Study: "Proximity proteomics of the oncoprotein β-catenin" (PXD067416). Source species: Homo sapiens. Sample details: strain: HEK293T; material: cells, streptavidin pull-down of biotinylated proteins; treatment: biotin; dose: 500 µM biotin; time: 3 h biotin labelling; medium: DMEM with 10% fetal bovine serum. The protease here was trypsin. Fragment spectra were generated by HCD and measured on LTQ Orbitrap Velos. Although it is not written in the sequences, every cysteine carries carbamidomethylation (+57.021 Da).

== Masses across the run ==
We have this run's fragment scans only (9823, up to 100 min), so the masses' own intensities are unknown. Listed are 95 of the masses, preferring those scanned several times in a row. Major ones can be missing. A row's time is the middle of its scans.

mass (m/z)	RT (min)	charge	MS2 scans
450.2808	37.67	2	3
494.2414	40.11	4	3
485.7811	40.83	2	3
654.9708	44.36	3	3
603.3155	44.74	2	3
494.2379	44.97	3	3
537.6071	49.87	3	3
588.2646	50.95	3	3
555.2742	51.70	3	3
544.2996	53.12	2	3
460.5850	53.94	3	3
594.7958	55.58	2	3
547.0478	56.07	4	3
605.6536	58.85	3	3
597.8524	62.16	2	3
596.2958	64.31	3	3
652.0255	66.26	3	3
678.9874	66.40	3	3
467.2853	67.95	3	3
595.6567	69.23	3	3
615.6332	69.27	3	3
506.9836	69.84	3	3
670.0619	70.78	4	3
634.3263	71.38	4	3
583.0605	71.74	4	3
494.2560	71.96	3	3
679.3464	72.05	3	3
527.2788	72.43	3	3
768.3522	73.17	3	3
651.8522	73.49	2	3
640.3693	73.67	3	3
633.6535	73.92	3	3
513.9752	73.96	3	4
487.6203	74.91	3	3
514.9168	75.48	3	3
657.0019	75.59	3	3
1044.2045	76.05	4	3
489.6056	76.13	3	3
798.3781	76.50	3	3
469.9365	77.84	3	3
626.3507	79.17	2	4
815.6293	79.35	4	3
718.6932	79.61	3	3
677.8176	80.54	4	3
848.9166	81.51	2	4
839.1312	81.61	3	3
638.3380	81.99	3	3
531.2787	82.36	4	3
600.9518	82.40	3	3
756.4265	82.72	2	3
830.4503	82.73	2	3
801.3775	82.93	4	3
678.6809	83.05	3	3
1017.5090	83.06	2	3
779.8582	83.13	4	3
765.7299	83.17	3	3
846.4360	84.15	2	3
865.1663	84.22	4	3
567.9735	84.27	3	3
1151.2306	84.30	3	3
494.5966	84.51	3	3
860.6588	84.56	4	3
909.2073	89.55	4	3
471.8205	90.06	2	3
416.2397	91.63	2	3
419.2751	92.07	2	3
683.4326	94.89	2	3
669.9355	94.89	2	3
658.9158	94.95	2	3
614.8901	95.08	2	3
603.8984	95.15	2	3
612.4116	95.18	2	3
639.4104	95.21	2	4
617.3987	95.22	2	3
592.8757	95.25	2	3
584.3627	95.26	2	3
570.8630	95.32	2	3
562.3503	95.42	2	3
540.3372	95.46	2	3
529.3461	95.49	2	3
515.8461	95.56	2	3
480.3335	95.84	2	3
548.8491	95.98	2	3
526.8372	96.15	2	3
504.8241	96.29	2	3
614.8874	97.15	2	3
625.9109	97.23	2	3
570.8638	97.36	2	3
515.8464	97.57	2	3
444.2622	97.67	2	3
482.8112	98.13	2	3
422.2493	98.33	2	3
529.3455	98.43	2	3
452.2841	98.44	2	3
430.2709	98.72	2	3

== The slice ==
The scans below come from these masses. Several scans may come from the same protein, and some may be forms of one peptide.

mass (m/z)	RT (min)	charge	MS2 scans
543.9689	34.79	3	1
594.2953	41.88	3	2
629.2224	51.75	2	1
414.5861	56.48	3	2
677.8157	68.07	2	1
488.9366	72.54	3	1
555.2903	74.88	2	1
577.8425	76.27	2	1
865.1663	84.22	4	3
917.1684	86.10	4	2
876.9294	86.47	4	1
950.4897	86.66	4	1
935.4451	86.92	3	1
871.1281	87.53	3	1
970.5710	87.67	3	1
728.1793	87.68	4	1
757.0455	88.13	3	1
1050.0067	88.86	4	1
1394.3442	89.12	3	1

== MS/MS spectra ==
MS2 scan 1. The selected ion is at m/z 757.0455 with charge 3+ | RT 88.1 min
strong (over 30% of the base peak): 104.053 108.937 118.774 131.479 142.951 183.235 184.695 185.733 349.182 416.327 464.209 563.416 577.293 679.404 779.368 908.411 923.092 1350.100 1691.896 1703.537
Ions assigned: immonium M (104.05), y3 (349.18), y4 (464.21), y5 (577.29), y7 (779.37), y8 (908.41)
Best candidate: VFQSLSLAVDGLMEMALDSSR
Posterior probability: 90%
Other possibilities: none in contention

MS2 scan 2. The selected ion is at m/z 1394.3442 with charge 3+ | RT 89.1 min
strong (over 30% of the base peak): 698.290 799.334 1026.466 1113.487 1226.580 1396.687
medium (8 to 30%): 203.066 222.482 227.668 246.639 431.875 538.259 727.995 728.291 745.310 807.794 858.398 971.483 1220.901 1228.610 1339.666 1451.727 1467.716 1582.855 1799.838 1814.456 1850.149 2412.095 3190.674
Ions assigned: SD internal (203.07), y4 (538.26), y5 (698.29), b7-17 (728.29), b7 (745.31), y6 (799.33), b8 (858.40), y8 (1026.47), y9 (1113.49), y10 (1226.58), b12 (1228.61), y11 (1339.67), y12 (1396.69), y13 (1467.72), b15 (1582.86), y16 (1799.84)
Best candidate: QEGMEGLLGTLVQLLGSDDINVVTCAAGILSNLTCNNYK
Posterior probability: 90%
Other possibilities: none in contention

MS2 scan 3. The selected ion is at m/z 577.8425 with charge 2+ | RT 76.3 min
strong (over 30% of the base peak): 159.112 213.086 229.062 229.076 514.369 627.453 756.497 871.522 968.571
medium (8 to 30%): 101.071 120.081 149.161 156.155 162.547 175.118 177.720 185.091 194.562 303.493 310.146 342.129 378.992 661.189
Ions assigned: a2 (159.11), y1 (175.12), PD-28 internal (185.09), PD internal (213.09), PDE internal (342.13), y4 (514.37), y5 (627.45), y6 (756.50), y7 (871.52), y8 (968.57)
Best candidate: SVPDEIILLR
Posterior probability: 99%
Other possibilities: none in contention

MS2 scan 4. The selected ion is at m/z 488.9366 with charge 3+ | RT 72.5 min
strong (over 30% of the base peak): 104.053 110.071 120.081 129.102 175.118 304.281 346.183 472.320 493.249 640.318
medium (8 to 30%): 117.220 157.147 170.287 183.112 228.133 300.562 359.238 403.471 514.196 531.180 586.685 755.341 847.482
Ions assigned: immonium F (120.08), y1 (175.12), b2 (228.13), y3 (346.18), y4 (493.25), y5 (640.32), y6 (755.34)
Best candidate: VQKLLQDFFNGR
Posterior probability: 99%
Other possibilities: none in contention

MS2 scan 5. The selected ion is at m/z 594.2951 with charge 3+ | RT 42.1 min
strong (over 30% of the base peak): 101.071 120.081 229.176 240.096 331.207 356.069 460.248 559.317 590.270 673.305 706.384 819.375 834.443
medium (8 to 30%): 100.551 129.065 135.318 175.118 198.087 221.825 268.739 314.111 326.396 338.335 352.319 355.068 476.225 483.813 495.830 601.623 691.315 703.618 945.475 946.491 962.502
Ions assigned: immonium Q (101.07), immonium F (120.08), y1 (175.12), y3 (331.21), y4 (460.25), b4 (476.23), y5 (559.32), b6 (590.27), b7-18 (673.31), b7 (691.32), y6 (706.38), b8 (819.38), y7 (834.44), y8-17 (945.48), y8 (962.50)
Best candidate: RTSMGGTQQQFVEGVR
Posterior probability: 99%
Other possibilities: none in contention

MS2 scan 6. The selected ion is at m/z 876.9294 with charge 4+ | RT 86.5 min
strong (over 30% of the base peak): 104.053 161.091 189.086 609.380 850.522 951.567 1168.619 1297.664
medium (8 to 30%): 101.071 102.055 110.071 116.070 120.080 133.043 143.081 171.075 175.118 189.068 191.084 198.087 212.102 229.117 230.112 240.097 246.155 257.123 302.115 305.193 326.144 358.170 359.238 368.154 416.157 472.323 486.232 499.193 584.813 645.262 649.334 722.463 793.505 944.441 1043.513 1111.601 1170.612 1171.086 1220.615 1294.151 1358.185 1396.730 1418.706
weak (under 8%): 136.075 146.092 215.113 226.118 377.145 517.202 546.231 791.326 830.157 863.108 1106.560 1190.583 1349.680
Ions assigned: immonium Q (101.07), immonium E (102.06), immonium M (104.05), immonium H (110.07), immonium F (120.08), immonium C(cam) (133.04), a2 (161.09), b2-18 (171.08), y1 (175.12), MG internal (189.07), b2 (189.09), TQ-18 internal (212.10), VE internal (229.12), TQ internal (230.11), y2 (246.16), QQ internal (257.12), b3-18 (302.12), y5(2+) (305.19), TQQ internal (358.17), y3 (359.24), b4 (377.15), b5-18 (416.16), y4 (472.32), b6-18 (517.20), RMEE internal (546.23), y11(2+) (584.81), y5 (609.38), b7-18 (645.26), y12(2+) (649.33), y6 (722.46), b8 (791.33), y7 (793.51), y8 (850.52), y9 (951.57), y28(3+) (1043.51), y10 (1111.60), y11 (1168.62), y12 (1297.66), y13 (1396.73)
Best candidate: TSMGGTQQQFVEGVRMEEIVEGCTGALHILAR
Posterior probability: 99%
Other possibilities: none in contention

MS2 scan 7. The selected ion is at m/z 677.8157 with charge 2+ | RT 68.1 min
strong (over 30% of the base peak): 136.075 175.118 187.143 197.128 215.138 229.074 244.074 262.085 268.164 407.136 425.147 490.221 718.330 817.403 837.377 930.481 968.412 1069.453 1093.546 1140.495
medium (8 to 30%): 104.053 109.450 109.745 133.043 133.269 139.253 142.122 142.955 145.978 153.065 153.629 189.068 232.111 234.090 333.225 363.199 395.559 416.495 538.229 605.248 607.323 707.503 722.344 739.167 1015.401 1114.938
Ions assigned: a1 (133.04), immonium Y (136.08), y1 (175.12), a2 (234.09), b2-18 (244.07), b2 (262.09), b3-18 (407.14), b3 (425.15), y4 (490.22), b4 (538.23), y5 (605.25), y6 (718.33), y7 (817.40), y8 (930.48), y9 (1093.55)
Best candidate: CTYLVLDEADR
Posterior probability: 98%
Other possibilities: none in contention

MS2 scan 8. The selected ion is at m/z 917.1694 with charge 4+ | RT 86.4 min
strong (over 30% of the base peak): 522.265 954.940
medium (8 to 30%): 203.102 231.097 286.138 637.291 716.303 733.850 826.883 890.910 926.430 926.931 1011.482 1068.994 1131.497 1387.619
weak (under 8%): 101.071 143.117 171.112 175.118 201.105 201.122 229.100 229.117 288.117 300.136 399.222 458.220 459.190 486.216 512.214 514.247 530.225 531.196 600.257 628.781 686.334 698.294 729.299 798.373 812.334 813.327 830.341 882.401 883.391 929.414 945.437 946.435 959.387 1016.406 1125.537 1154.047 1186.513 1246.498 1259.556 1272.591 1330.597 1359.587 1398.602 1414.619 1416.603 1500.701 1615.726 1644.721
Ions assigned: immonium Q (101.07), LG-28 internal (143.12), LG internal (171.11), y1 (175.12), PM-28 internal (201.11), DL-28 internal (201.12), a2 (203.10), PM internal (229.10), DL internal (229.12), b2 (231.10), DLG internal (286.14), TAD internal (288.12), PMA internal (300.14), DLGL internal (399.22), b4 (459.19), PMAW internal (486.22), b5-18 (512.21), y4 (522.27), b5 (530.23), PMAWN internal (600.26), y10(2+) (628.78), y5 (637.29), b6-18 (698.29), b6 (716.30), PMAWNE internal (729.30), y12(2+) (733.85), y13(2+) (798.37), b7-18 (812.33), b7-17 (813.33), y14(2+) (826.88), b7 (830.34), y15-17(2+) (882.40), y15(2+) (890.91), y16(2+) (926.43), y16(2+) isotope (926.93), y17-17(2+) (946.44), y17(2+) (954.94), b8 (959.39), y18(2+) (1011.48), y19(2+) (1068.99), y20(2+) (1125.54), y21(2+) (1154.05), b11 (1246.50), b12 (1359.59), b13-18 (1398.60), b13 (1416.60), b15 (1644.72)
Best candidate: TEPMAWNETADLGLDIGAQGEPLGYRQDDPSYR
Posterior probability: 90%
Other possibilities: none in contention

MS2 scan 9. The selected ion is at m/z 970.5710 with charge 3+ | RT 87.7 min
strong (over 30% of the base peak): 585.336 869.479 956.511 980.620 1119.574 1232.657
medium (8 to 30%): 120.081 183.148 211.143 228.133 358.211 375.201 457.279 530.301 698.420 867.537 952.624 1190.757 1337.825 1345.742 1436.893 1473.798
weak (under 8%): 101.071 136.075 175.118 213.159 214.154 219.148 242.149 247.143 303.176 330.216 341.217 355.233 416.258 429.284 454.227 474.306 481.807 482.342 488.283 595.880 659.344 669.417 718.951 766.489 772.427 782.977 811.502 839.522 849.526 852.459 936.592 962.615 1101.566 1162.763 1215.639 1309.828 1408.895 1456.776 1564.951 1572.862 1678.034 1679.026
Ions assigned: immonium Q (101.07), immonium F (120.08), immonium Y (136.08), y1 (175.12), IP-28 internal (183.15), IP internal (211.14), b2 (213.16), QL-28 internal (214.15), FV-28 internal (219.15), LN internal (228.13), QL internal (242.15), FV internal (247.14), y2 (303.18), VQL internal (341.22), QLL internal (355.23), PLF internal (358.21), FVQ internal (375.20), y3 (416.26), PIEN internal (454.23), PLFV internal (457.28), b9-18(2+) (481.81), b4 (482.34), LFVQ internal (488.28), y4 (530.30), PLFVQ internal (585.34), b11(2+) (595.88), y5 (659.34), b12(2+) (669.42), PLFVQL internal (698.42), b13(2+) (718.95), b7 (766.49), y6 (772.43), b14(2+) (782.98), b15(2+) (839.52), b8-18 (849.53), y7-17 (852.46), b8 (867.54), y7 (869.48), a9 (952.62), y8 (956.51), b9-18 (962.62), b9 (980.62), y9-18 (1101.57), y9 (1119.57), a11 (1162.76), b11 (1190.76), y10-17 (1215.64), y10 (1232.66), a12 (1309.83), b12 (1337.83), y11 (1345.74), a13 (1408.90), b13 (1436.89), y12-17 (1456.78), y12 (1473.80), b14 (1564.95), y13 (1572.86), b15 (1678.03), b15 isotope (1679.03)
Best candidate: IVIRGLNTIPLFVQLLYSPIENIQR
Posterior probability: 99%
Other possibilities: none in contention

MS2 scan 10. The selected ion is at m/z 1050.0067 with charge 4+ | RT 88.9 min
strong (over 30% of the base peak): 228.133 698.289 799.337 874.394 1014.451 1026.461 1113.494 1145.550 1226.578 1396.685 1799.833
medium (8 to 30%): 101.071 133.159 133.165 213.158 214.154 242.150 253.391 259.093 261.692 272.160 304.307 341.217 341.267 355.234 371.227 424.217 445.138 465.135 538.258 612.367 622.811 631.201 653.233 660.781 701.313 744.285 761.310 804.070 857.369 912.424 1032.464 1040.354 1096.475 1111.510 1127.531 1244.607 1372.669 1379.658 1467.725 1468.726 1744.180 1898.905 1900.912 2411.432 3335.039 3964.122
Relative to scan 2, this peptide measures about 15.99 Da heavier. The peaks in common include scan 2's y5, y6, y8, y9, y10, y12, y13 and y16. Shifted by that mass: that scan's b7 to 761.31, b8 to 874.39, b12 to 1244.61.
Ions assigned: a1 (101.07), LV internal (213.16), QL-28 internal (214.15), VQ internal (228.13), QL internal (242.15), LGT internal (272.16), LVQ internal (341.22), QLL internal (355.23), GTLV internal (371.23), y3 (424.22), b4-17 (445.14), y4 (538.26), b6-17 (631.20), y5 (698.29), b7-17 (744.29), b7 (761.31), y6 (799.34), b8-17 (857.37), b8 (874.39), y7 (912.42), b10-18 (1014.45), y8 (1026.46), b10 (1032.46), y9-17 (1096.48), y9 (1113.49), b11-18 (1127.53), b11 (1145.55), y10 (1226.58), b12 (1244.61), b13 (1372.67), y12-17 (1379.66), y12 (1396.69), y13 (1467.73), b14-17 (1468.73), y16 (1799.83), y17 (1898.91)
Best candidate: QEGM[Oxidation]EGLLGTLVQLLGSDDINVVTCAAGILSNLTCNNYK
Posterior probability: 90%
Other possibilities: none in contention

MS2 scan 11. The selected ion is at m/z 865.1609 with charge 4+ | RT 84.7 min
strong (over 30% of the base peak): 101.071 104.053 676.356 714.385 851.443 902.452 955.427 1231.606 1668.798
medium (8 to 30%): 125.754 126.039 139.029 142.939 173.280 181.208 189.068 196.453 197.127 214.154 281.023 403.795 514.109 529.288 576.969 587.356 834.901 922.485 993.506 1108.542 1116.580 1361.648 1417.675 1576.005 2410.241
Ions assigned: immonium Q (101.07), immonium M (104.05), GM internal (189.07), b5 (529.29), b6 (676.36), y6 (714.39), y15(2+) (834.90), y7 (851.44), b8 (902.45), y8 (922.49), y10 (1108.54), b10 (1116.58), b11 (1231.61), b13 (1417.68), y15 (1668.80)
Best candidate: VRAAMFPETLDEGMQIPSTQFDAAHPTNVQR
Posterior probability: 90%
Other possibilities: none in contention

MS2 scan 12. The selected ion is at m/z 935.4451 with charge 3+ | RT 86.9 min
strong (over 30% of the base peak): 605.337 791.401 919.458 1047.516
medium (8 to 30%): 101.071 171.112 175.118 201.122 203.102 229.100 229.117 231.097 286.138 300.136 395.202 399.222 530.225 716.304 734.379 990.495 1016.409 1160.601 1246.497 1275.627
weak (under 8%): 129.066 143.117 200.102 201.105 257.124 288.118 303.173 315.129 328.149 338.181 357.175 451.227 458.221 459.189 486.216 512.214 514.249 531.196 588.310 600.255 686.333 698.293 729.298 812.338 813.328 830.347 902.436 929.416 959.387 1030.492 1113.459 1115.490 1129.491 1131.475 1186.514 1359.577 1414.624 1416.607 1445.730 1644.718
Compared with scan 8, this peptide measures about 861.34 Da lighter. The peaks in common include that scan's b6, b7, b8, b11, b12, b13, b15 and y1.
Ions assigned: immonium Q (101.07), GA internal (129.07), LG-28 internal (143.12), LG internal (171.11), y1 (175.12), AQ internal (200.10), PM-28 internal (201.11), DL-28 internal (201.12), a2 (203.10), PM internal (229.10), DL internal (229.12), b2 (231.10), GAQ internal (257.12), DLG internal (286.14), TAD internal (288.12), PMA internal (300.14), y5(2+) (303.17), QGE internal (315.13), b3 (328.15), y2 (338.18), ADLG internal (357.18), y3 (395.20), DLGL internal (399.22), y8-18(2+) (451.23), b4 (459.19), PMAW internal (486.22), b5-18 (512.21), b5 (530.23), y5-17 (588.31), PMAWN internal (600.26), y5 (605.34), b6-18 (698.29), b6 (716.30), PMAWNE internal (729.30), y6 (734.38), y7 (791.40), b7-18 (812.34), b7 (830.35), y8-17 (902.44), y8 (919.46), b8 (959.39), y9 (990.50), y10-17 (1030.49), y10 (1047.52), b10-18 (1113.46), b10 (1131.48), y11 (1160.60), b11 (1246.50), y12 (1275.63), b12 (1359.58), b13 (1416.61), y14 (1445.73), b15 (1644.72)
Best candidate: TEPMAWNETADLGLDIGAQGEPLGYR
Posterior probability: 99%
Other possibilities: none in contention

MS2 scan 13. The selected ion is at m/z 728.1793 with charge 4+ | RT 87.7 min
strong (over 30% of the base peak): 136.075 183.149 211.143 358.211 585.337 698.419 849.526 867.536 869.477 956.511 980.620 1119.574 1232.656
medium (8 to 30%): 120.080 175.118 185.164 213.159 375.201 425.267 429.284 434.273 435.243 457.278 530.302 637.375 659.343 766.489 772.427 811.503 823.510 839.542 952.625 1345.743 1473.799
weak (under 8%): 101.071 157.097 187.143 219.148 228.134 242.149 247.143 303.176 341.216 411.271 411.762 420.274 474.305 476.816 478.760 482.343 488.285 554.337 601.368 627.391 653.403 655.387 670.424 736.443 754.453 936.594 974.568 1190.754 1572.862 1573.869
Same neutral mass as scan 9, at another charge and at about the same time. The peaks in common include scan 9's y6, y7, y8, y9, y10, y11, y12 and y13.
Ions assigned: immonium Q (101.07), immonium F (120.08), immonium Y (136.08), y1 (175.12), IP-28 internal (183.15), a2 (185.16), IP internal (211.14), b2 (213.16), FV-28 internal (219.15), LN internal (228.13), QL internal (242.15), FV internal (247.14), y2 (303.18), VQL internal (341.22), PLF internal (358.21), FVQ internal (375.20), b8-18(2+) (425.27), b8(2+) (434.27), y7(2+) (435.24), PLFV internal (457.28), y8(2+) (478.76), b4 (482.34), LFVQ internal (488.29), y4 (530.30), PLFVQ internal (585.34), y5 (659.34), PLFVQL internal (698.42), b7 (766.49), y6 (772.43), a8 (839.54), b8-18 (849.53), b8 (867.54), y7 (869.48), a9 (952.63), y8 (956.51), b9 (980.62), y9 (1119.57), b11 (1190.75), y10 (1232.66), y11 (1345.74), y12 (1473.80), y13 (1572.86), y13 isotope (1573.87)
Best candidate: IVIRGLNTIPLFVQLLYSPIENIQR
Posterior probability: 99%
Other possibilities: none in contention

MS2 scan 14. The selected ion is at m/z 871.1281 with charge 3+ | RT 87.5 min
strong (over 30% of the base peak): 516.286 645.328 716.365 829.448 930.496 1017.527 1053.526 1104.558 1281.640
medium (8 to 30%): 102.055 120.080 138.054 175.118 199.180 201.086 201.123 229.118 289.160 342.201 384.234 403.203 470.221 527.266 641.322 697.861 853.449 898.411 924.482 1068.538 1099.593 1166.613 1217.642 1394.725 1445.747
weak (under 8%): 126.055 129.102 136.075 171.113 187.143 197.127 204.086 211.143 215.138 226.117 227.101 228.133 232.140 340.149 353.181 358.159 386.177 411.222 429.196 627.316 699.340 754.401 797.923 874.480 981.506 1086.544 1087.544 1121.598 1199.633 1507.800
Ions assigned: immonium E (102.06), GL internal (171.11), y1 (175.12), TL-28 internal (187.14), TL-18 internal (197.13), AE internal (201.09), SL internal (201.12), TL internal (215.14), b3 (228.13), LD internal (229.12), y2 (232.14), y3 (289.16), EID-18 internal (340.15), IDL internal (342.20), EID internal (358.16), b4 (384.23), y4-17 (386.18), y4 (403.20), LDAE internal (429.20), PGSLD internal (470.22), y5 (516.29), b11(2+) (527.27), y6-18 (627.32), b13(2+) (641.32), y6 (645.33), b14(2+) (697.86), y7-17 (699.34), y7 (716.37), b15(2+) (754.40), b16(2+) (797.92), y8 (829.45), b9 (853.45), b10 (924.48), y9 (930.50), y10 (1017.53), b11 (1053.53), y11-18 (1086.54), y11-18 isotope (1087.54), y11 (1104.56), b12 (1166.61), y12-18 (1199.63), y12 (1217.64), b13 (1281.64), b14 (1394.73), y14 (1445.75), b15 (1507.80)
Best candidate: GGLRPGSLDAEIDLLSSTLAELNGGR
Posterior probability: 99%
Other possibilities: none in contention

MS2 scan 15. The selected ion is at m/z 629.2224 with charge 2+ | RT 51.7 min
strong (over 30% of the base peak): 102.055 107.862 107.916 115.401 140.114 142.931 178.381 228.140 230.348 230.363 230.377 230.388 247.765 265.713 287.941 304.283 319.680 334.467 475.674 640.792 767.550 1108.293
Ions assigned: none made
Best candidate: unassigned

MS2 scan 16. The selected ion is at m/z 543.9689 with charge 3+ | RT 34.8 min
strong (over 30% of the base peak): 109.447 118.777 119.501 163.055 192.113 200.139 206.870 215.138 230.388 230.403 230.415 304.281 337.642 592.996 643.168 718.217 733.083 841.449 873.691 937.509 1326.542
Ions assigned: none made
Best candidate: none found

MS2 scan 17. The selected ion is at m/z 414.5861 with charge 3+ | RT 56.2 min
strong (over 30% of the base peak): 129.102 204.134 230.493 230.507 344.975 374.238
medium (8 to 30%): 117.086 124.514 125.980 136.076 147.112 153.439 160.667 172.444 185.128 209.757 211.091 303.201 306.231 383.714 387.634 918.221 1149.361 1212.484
Ions assigned: none made
Best candidate: unidentified

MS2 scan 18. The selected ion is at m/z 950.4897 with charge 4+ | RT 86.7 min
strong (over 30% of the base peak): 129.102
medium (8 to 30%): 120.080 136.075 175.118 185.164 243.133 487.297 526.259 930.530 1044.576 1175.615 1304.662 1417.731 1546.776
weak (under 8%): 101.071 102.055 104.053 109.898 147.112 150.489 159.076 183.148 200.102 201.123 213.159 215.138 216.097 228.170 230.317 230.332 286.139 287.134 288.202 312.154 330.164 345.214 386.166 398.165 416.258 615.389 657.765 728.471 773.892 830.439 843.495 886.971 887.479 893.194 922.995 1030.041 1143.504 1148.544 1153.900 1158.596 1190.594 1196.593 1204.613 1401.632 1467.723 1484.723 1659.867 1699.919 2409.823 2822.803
Ions assigned: immonium Q (101.07), immonium E (102.06), immonium M (104.05), immonium F (120.08), y1 (175.12), a2 (185.16), QA internal (200.10), IS internal (201.12), b2 (213.16), LE-28 internal (215.14), SQ internal (216.10), VK internal (228.17), LE internal (243.13), SQA internal (287.13), y2 (288.20), PNGE internal (398.17), y3 (416.26), y4 (487.30), PNGEK internal (526.26), y5 (615.39), y6 (728.47), y13(2+) (773.89), y14(2+) (830.44), y7 (843.50), y15(2+) (886.97), y15(2+) isotope (887.48), y8 (930.53), y18(2+) (1030.04), y9 (1044.58), y21(2+) (1158.60), y10 (1175.62), b11-17 (1190.59), y11 (1304.66), y12 (1417.73), y13 (1546.78), y14 (1659.87)
Best candidate: IVKPNGEKPDEFESGISQALLELEMNSDLKAQLR
Posterior probability: 99%
Other possibilities: none in contention

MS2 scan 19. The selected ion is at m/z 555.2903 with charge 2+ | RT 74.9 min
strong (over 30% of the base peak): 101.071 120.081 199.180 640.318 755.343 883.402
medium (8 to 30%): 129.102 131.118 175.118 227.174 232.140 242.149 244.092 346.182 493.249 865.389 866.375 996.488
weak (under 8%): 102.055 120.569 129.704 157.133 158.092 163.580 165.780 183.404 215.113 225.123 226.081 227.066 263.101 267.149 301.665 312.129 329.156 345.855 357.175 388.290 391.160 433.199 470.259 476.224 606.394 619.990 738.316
Compared with scan 4, this peptide measures about 355.22 Da lighter. Shared peaks include that scan's y1, y3, y4, y5 and y6.
Ions assigned: immonium Q (101.07), immonium F (120.08), y1-17 (158.09), y1 (175.12), a2 (199.18), y2-17 (215.11), b2 (227.17), y2 (232.14), LQ internal (242.15), QD internal (244.09), DF internal (263.10), y3-17 (329.16), y3 (346.18), LQD internal (357.18), QDF internal (391.16), y7-18(2+) (433.20), b4 (470.26), y4-17 (476.22), y4 (493.25), y5 (640.32), y6-17 (738.32), y6 (755.34), y7-18 (865.39), y7-17 (866.38), y7 (883.40), y8 (996.49)
Best candidate: LLQDFFNGR
Posterior probability: 99%
Other possibilities: none in contention

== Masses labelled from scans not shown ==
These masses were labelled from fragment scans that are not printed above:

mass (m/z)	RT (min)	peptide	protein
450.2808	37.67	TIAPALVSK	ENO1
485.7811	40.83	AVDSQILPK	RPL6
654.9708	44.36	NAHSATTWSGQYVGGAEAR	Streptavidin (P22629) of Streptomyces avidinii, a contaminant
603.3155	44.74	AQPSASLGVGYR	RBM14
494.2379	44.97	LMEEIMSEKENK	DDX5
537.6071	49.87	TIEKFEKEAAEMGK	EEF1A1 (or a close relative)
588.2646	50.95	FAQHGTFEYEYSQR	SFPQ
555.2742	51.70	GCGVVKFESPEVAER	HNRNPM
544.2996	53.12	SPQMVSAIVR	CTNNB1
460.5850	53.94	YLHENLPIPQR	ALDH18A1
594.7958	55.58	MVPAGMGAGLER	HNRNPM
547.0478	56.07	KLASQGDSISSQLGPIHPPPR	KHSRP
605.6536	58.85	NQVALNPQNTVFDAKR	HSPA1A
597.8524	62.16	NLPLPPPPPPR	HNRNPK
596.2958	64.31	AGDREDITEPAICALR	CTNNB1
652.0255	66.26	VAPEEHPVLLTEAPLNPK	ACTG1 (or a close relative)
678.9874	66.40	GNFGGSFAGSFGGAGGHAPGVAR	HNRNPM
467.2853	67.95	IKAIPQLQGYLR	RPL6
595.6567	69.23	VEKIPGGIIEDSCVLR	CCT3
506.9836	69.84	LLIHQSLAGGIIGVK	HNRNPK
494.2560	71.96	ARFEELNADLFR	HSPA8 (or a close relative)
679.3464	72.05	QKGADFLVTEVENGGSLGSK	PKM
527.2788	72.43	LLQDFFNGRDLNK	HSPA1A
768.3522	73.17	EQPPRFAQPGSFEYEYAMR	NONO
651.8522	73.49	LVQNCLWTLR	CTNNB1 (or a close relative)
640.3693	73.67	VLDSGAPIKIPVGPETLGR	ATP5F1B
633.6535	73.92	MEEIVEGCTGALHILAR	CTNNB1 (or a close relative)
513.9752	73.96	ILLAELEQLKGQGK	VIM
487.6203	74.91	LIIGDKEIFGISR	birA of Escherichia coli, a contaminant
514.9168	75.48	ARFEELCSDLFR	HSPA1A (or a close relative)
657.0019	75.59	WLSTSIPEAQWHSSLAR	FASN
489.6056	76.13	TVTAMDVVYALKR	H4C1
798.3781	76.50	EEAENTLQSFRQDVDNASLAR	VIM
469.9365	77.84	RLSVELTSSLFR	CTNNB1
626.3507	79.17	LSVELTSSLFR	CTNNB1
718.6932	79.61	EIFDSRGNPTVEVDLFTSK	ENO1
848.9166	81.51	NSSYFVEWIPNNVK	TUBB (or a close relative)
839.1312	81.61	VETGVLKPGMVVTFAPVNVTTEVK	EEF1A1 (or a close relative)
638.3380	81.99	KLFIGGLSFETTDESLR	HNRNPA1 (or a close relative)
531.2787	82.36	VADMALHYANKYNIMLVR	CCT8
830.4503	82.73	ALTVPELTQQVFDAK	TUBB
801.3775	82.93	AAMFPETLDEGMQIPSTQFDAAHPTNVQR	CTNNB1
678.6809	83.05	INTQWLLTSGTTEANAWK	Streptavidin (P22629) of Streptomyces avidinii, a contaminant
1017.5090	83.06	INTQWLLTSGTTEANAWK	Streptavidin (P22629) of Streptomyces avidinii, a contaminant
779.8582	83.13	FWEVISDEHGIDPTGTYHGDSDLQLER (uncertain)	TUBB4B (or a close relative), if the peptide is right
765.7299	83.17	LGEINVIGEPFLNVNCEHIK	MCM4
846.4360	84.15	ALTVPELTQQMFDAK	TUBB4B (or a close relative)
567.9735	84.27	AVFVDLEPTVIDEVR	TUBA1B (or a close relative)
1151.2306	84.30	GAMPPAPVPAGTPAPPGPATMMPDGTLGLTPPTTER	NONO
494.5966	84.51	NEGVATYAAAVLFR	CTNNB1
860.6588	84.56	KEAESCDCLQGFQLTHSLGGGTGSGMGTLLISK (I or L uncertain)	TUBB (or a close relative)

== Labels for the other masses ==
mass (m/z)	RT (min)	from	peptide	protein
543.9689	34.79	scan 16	no label	-
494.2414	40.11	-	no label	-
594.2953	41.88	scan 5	RTSMGGTQQQFVEGVR	CTNNB1
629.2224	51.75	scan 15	no label	-
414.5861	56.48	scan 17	no label	-
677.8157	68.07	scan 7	CTYLVLDEADR	DDX17
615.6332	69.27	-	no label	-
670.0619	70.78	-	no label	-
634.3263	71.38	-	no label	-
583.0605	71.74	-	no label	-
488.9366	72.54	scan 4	VQKLLQDFFNGR	HSPA1A
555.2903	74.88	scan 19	LLQDFFNGR	HSPA1A
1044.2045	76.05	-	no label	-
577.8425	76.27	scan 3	SVPDEIILLR	LRRC40
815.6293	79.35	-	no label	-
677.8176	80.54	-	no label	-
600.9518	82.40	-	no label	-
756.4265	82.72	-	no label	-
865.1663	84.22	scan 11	VRAAMFPETLDEGMQIPSTQFDAAHPTNVQR	CTNNB1
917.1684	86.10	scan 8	TEPMAWNETADLGLDIGAQGEPLGYRQDDPSYR	CTNNB1
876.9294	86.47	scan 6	TSMGGTQQQFVEGVRMEEIVEGCTGALHILAR	CTNNB1
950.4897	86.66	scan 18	IVKPNGEKPDEFESGISQALLELEMNSDLKAQLR	RPS7
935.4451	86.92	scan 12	TEPMAWNETADLGLDIGAQGEPLGYR	CTNNB1
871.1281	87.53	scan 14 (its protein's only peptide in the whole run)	GGLRPGSLDAEIDLLSSTLAELNGGR	TRIP6 (rests on one peptide)
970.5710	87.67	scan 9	IVIRGLNTIPLFVQLLYSPIENIQR	CTNNB1
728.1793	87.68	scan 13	IVIRGLNTIPLFVQLLYSPIENIQR	CTNNB1
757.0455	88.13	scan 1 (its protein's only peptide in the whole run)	VFQSLSLAVDGLMEMALDSSR	PCNT (rests on one peptide)
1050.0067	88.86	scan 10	QEGM[Oxidation]EGLLGTLVQLLGSDDINVVTCAAGILSNLTCNNYK	CTNNB1
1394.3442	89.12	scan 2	QEGMEGLLGTLVQLLGSDDINVVTCAAGILSNLTCNNYK	CTNNB1
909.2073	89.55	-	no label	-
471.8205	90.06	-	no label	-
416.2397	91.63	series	likely an ethoxylated polymer, one of a series 44.026 Da apart in neutral mass	-
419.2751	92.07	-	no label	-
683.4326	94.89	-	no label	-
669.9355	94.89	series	likely an ethoxylated polymer, one of a series 44.026 Da apart in neutral mass	-
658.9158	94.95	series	likely an ethoxylated polymer, one of a series 44.026 Da apart in neutral mass	-
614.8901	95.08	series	likely an ethoxylated polymer, one of a series 44.026 Da apart in neutral mass	-
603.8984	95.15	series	likely an ethoxylated polymer, one of a series 44.026 Da apart in neutral mass	-
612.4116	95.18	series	likely an ethoxylated polymer, one of a series 44.026 Da apart in neutral mass	-
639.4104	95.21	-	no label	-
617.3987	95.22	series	likely an ethoxylated polymer, one of a series 44.026 Da apart in neutral mass	-
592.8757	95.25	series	likely an ethoxylated polymer, one of a series 44.026 Da apart in neutral mass	-
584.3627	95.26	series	likely an ethoxylated polymer, one of a series 44.026 Da apart in neutral mass	-
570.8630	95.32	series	likely an ethoxylated polymer, one of a series 44.026 Da apart in neutral mass	-
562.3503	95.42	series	likely an ethoxylated polymer, one of a series 44.026 Da apart in neutral mass	-
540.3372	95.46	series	likely an ethoxylated polymer, one of a series 44.026 Da apart in neutral mass	-
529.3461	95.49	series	likely an ethoxylated polymer, one of a series 44.026 Da apart in neutral mass	-
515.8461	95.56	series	likely an ethoxylated polymer, one of a series 44.026 Da apart in neutral mass	-
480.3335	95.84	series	likely an ethoxylated polymer, one of a series 44.026 Da apart in neutral mass	-
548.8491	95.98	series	likely an ethoxylated polymer, one of a series 44.026 Da apart in neutral mass	-
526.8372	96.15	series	likely an ethoxylated polymer, one of a series 44.026 Da apart in neutral mass	-
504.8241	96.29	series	likely an ethoxylated polymer, one of a series 44.026 Da apart in neutral mass	-
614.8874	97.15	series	likely an ethoxylated polymer, one of a series 44.026 Da apart in neutral mass	-
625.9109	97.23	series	likely an ethoxylated polymer, one of a series 44.026 Da apart in neutral mass	-
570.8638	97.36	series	likely an ethoxylated polymer, one of a series 44.026 Da apart in neutral mass	-
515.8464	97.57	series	likely an ethoxylated polymer, one of a series 44.026 Da apart in neutral mass	-
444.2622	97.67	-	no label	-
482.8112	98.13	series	likely an ethoxylated polymer, one of a series 44.026 Da apart in neutral mass	-
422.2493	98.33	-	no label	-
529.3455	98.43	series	likely an ethoxylated polymer, one of a series 44.026 Da apart in neutral mass	-
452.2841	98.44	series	likely an ethoxylated polymer, one of a series 44.026 Da apart in neutral mass	-
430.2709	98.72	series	likely an ethoxylated polymer, one of a series 44.026 Da apart in neutral mass	-

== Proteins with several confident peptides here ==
- Scans 2, 5, 6, 8, 9, 10, 11, 12 and 13: 7 peptides of Catenin beta-1 (CTNNB1, P35222). These scans cover residues 94-124, 395-433, 550-582, 588-612 and 685-717 of its 781 residues.
- Scans 4 and 19: 2 peptides of Heat shock 70 kDa protein 1A (HSPA1A, P0DMV8). These scans cover residues 346-357 of its 641 residues.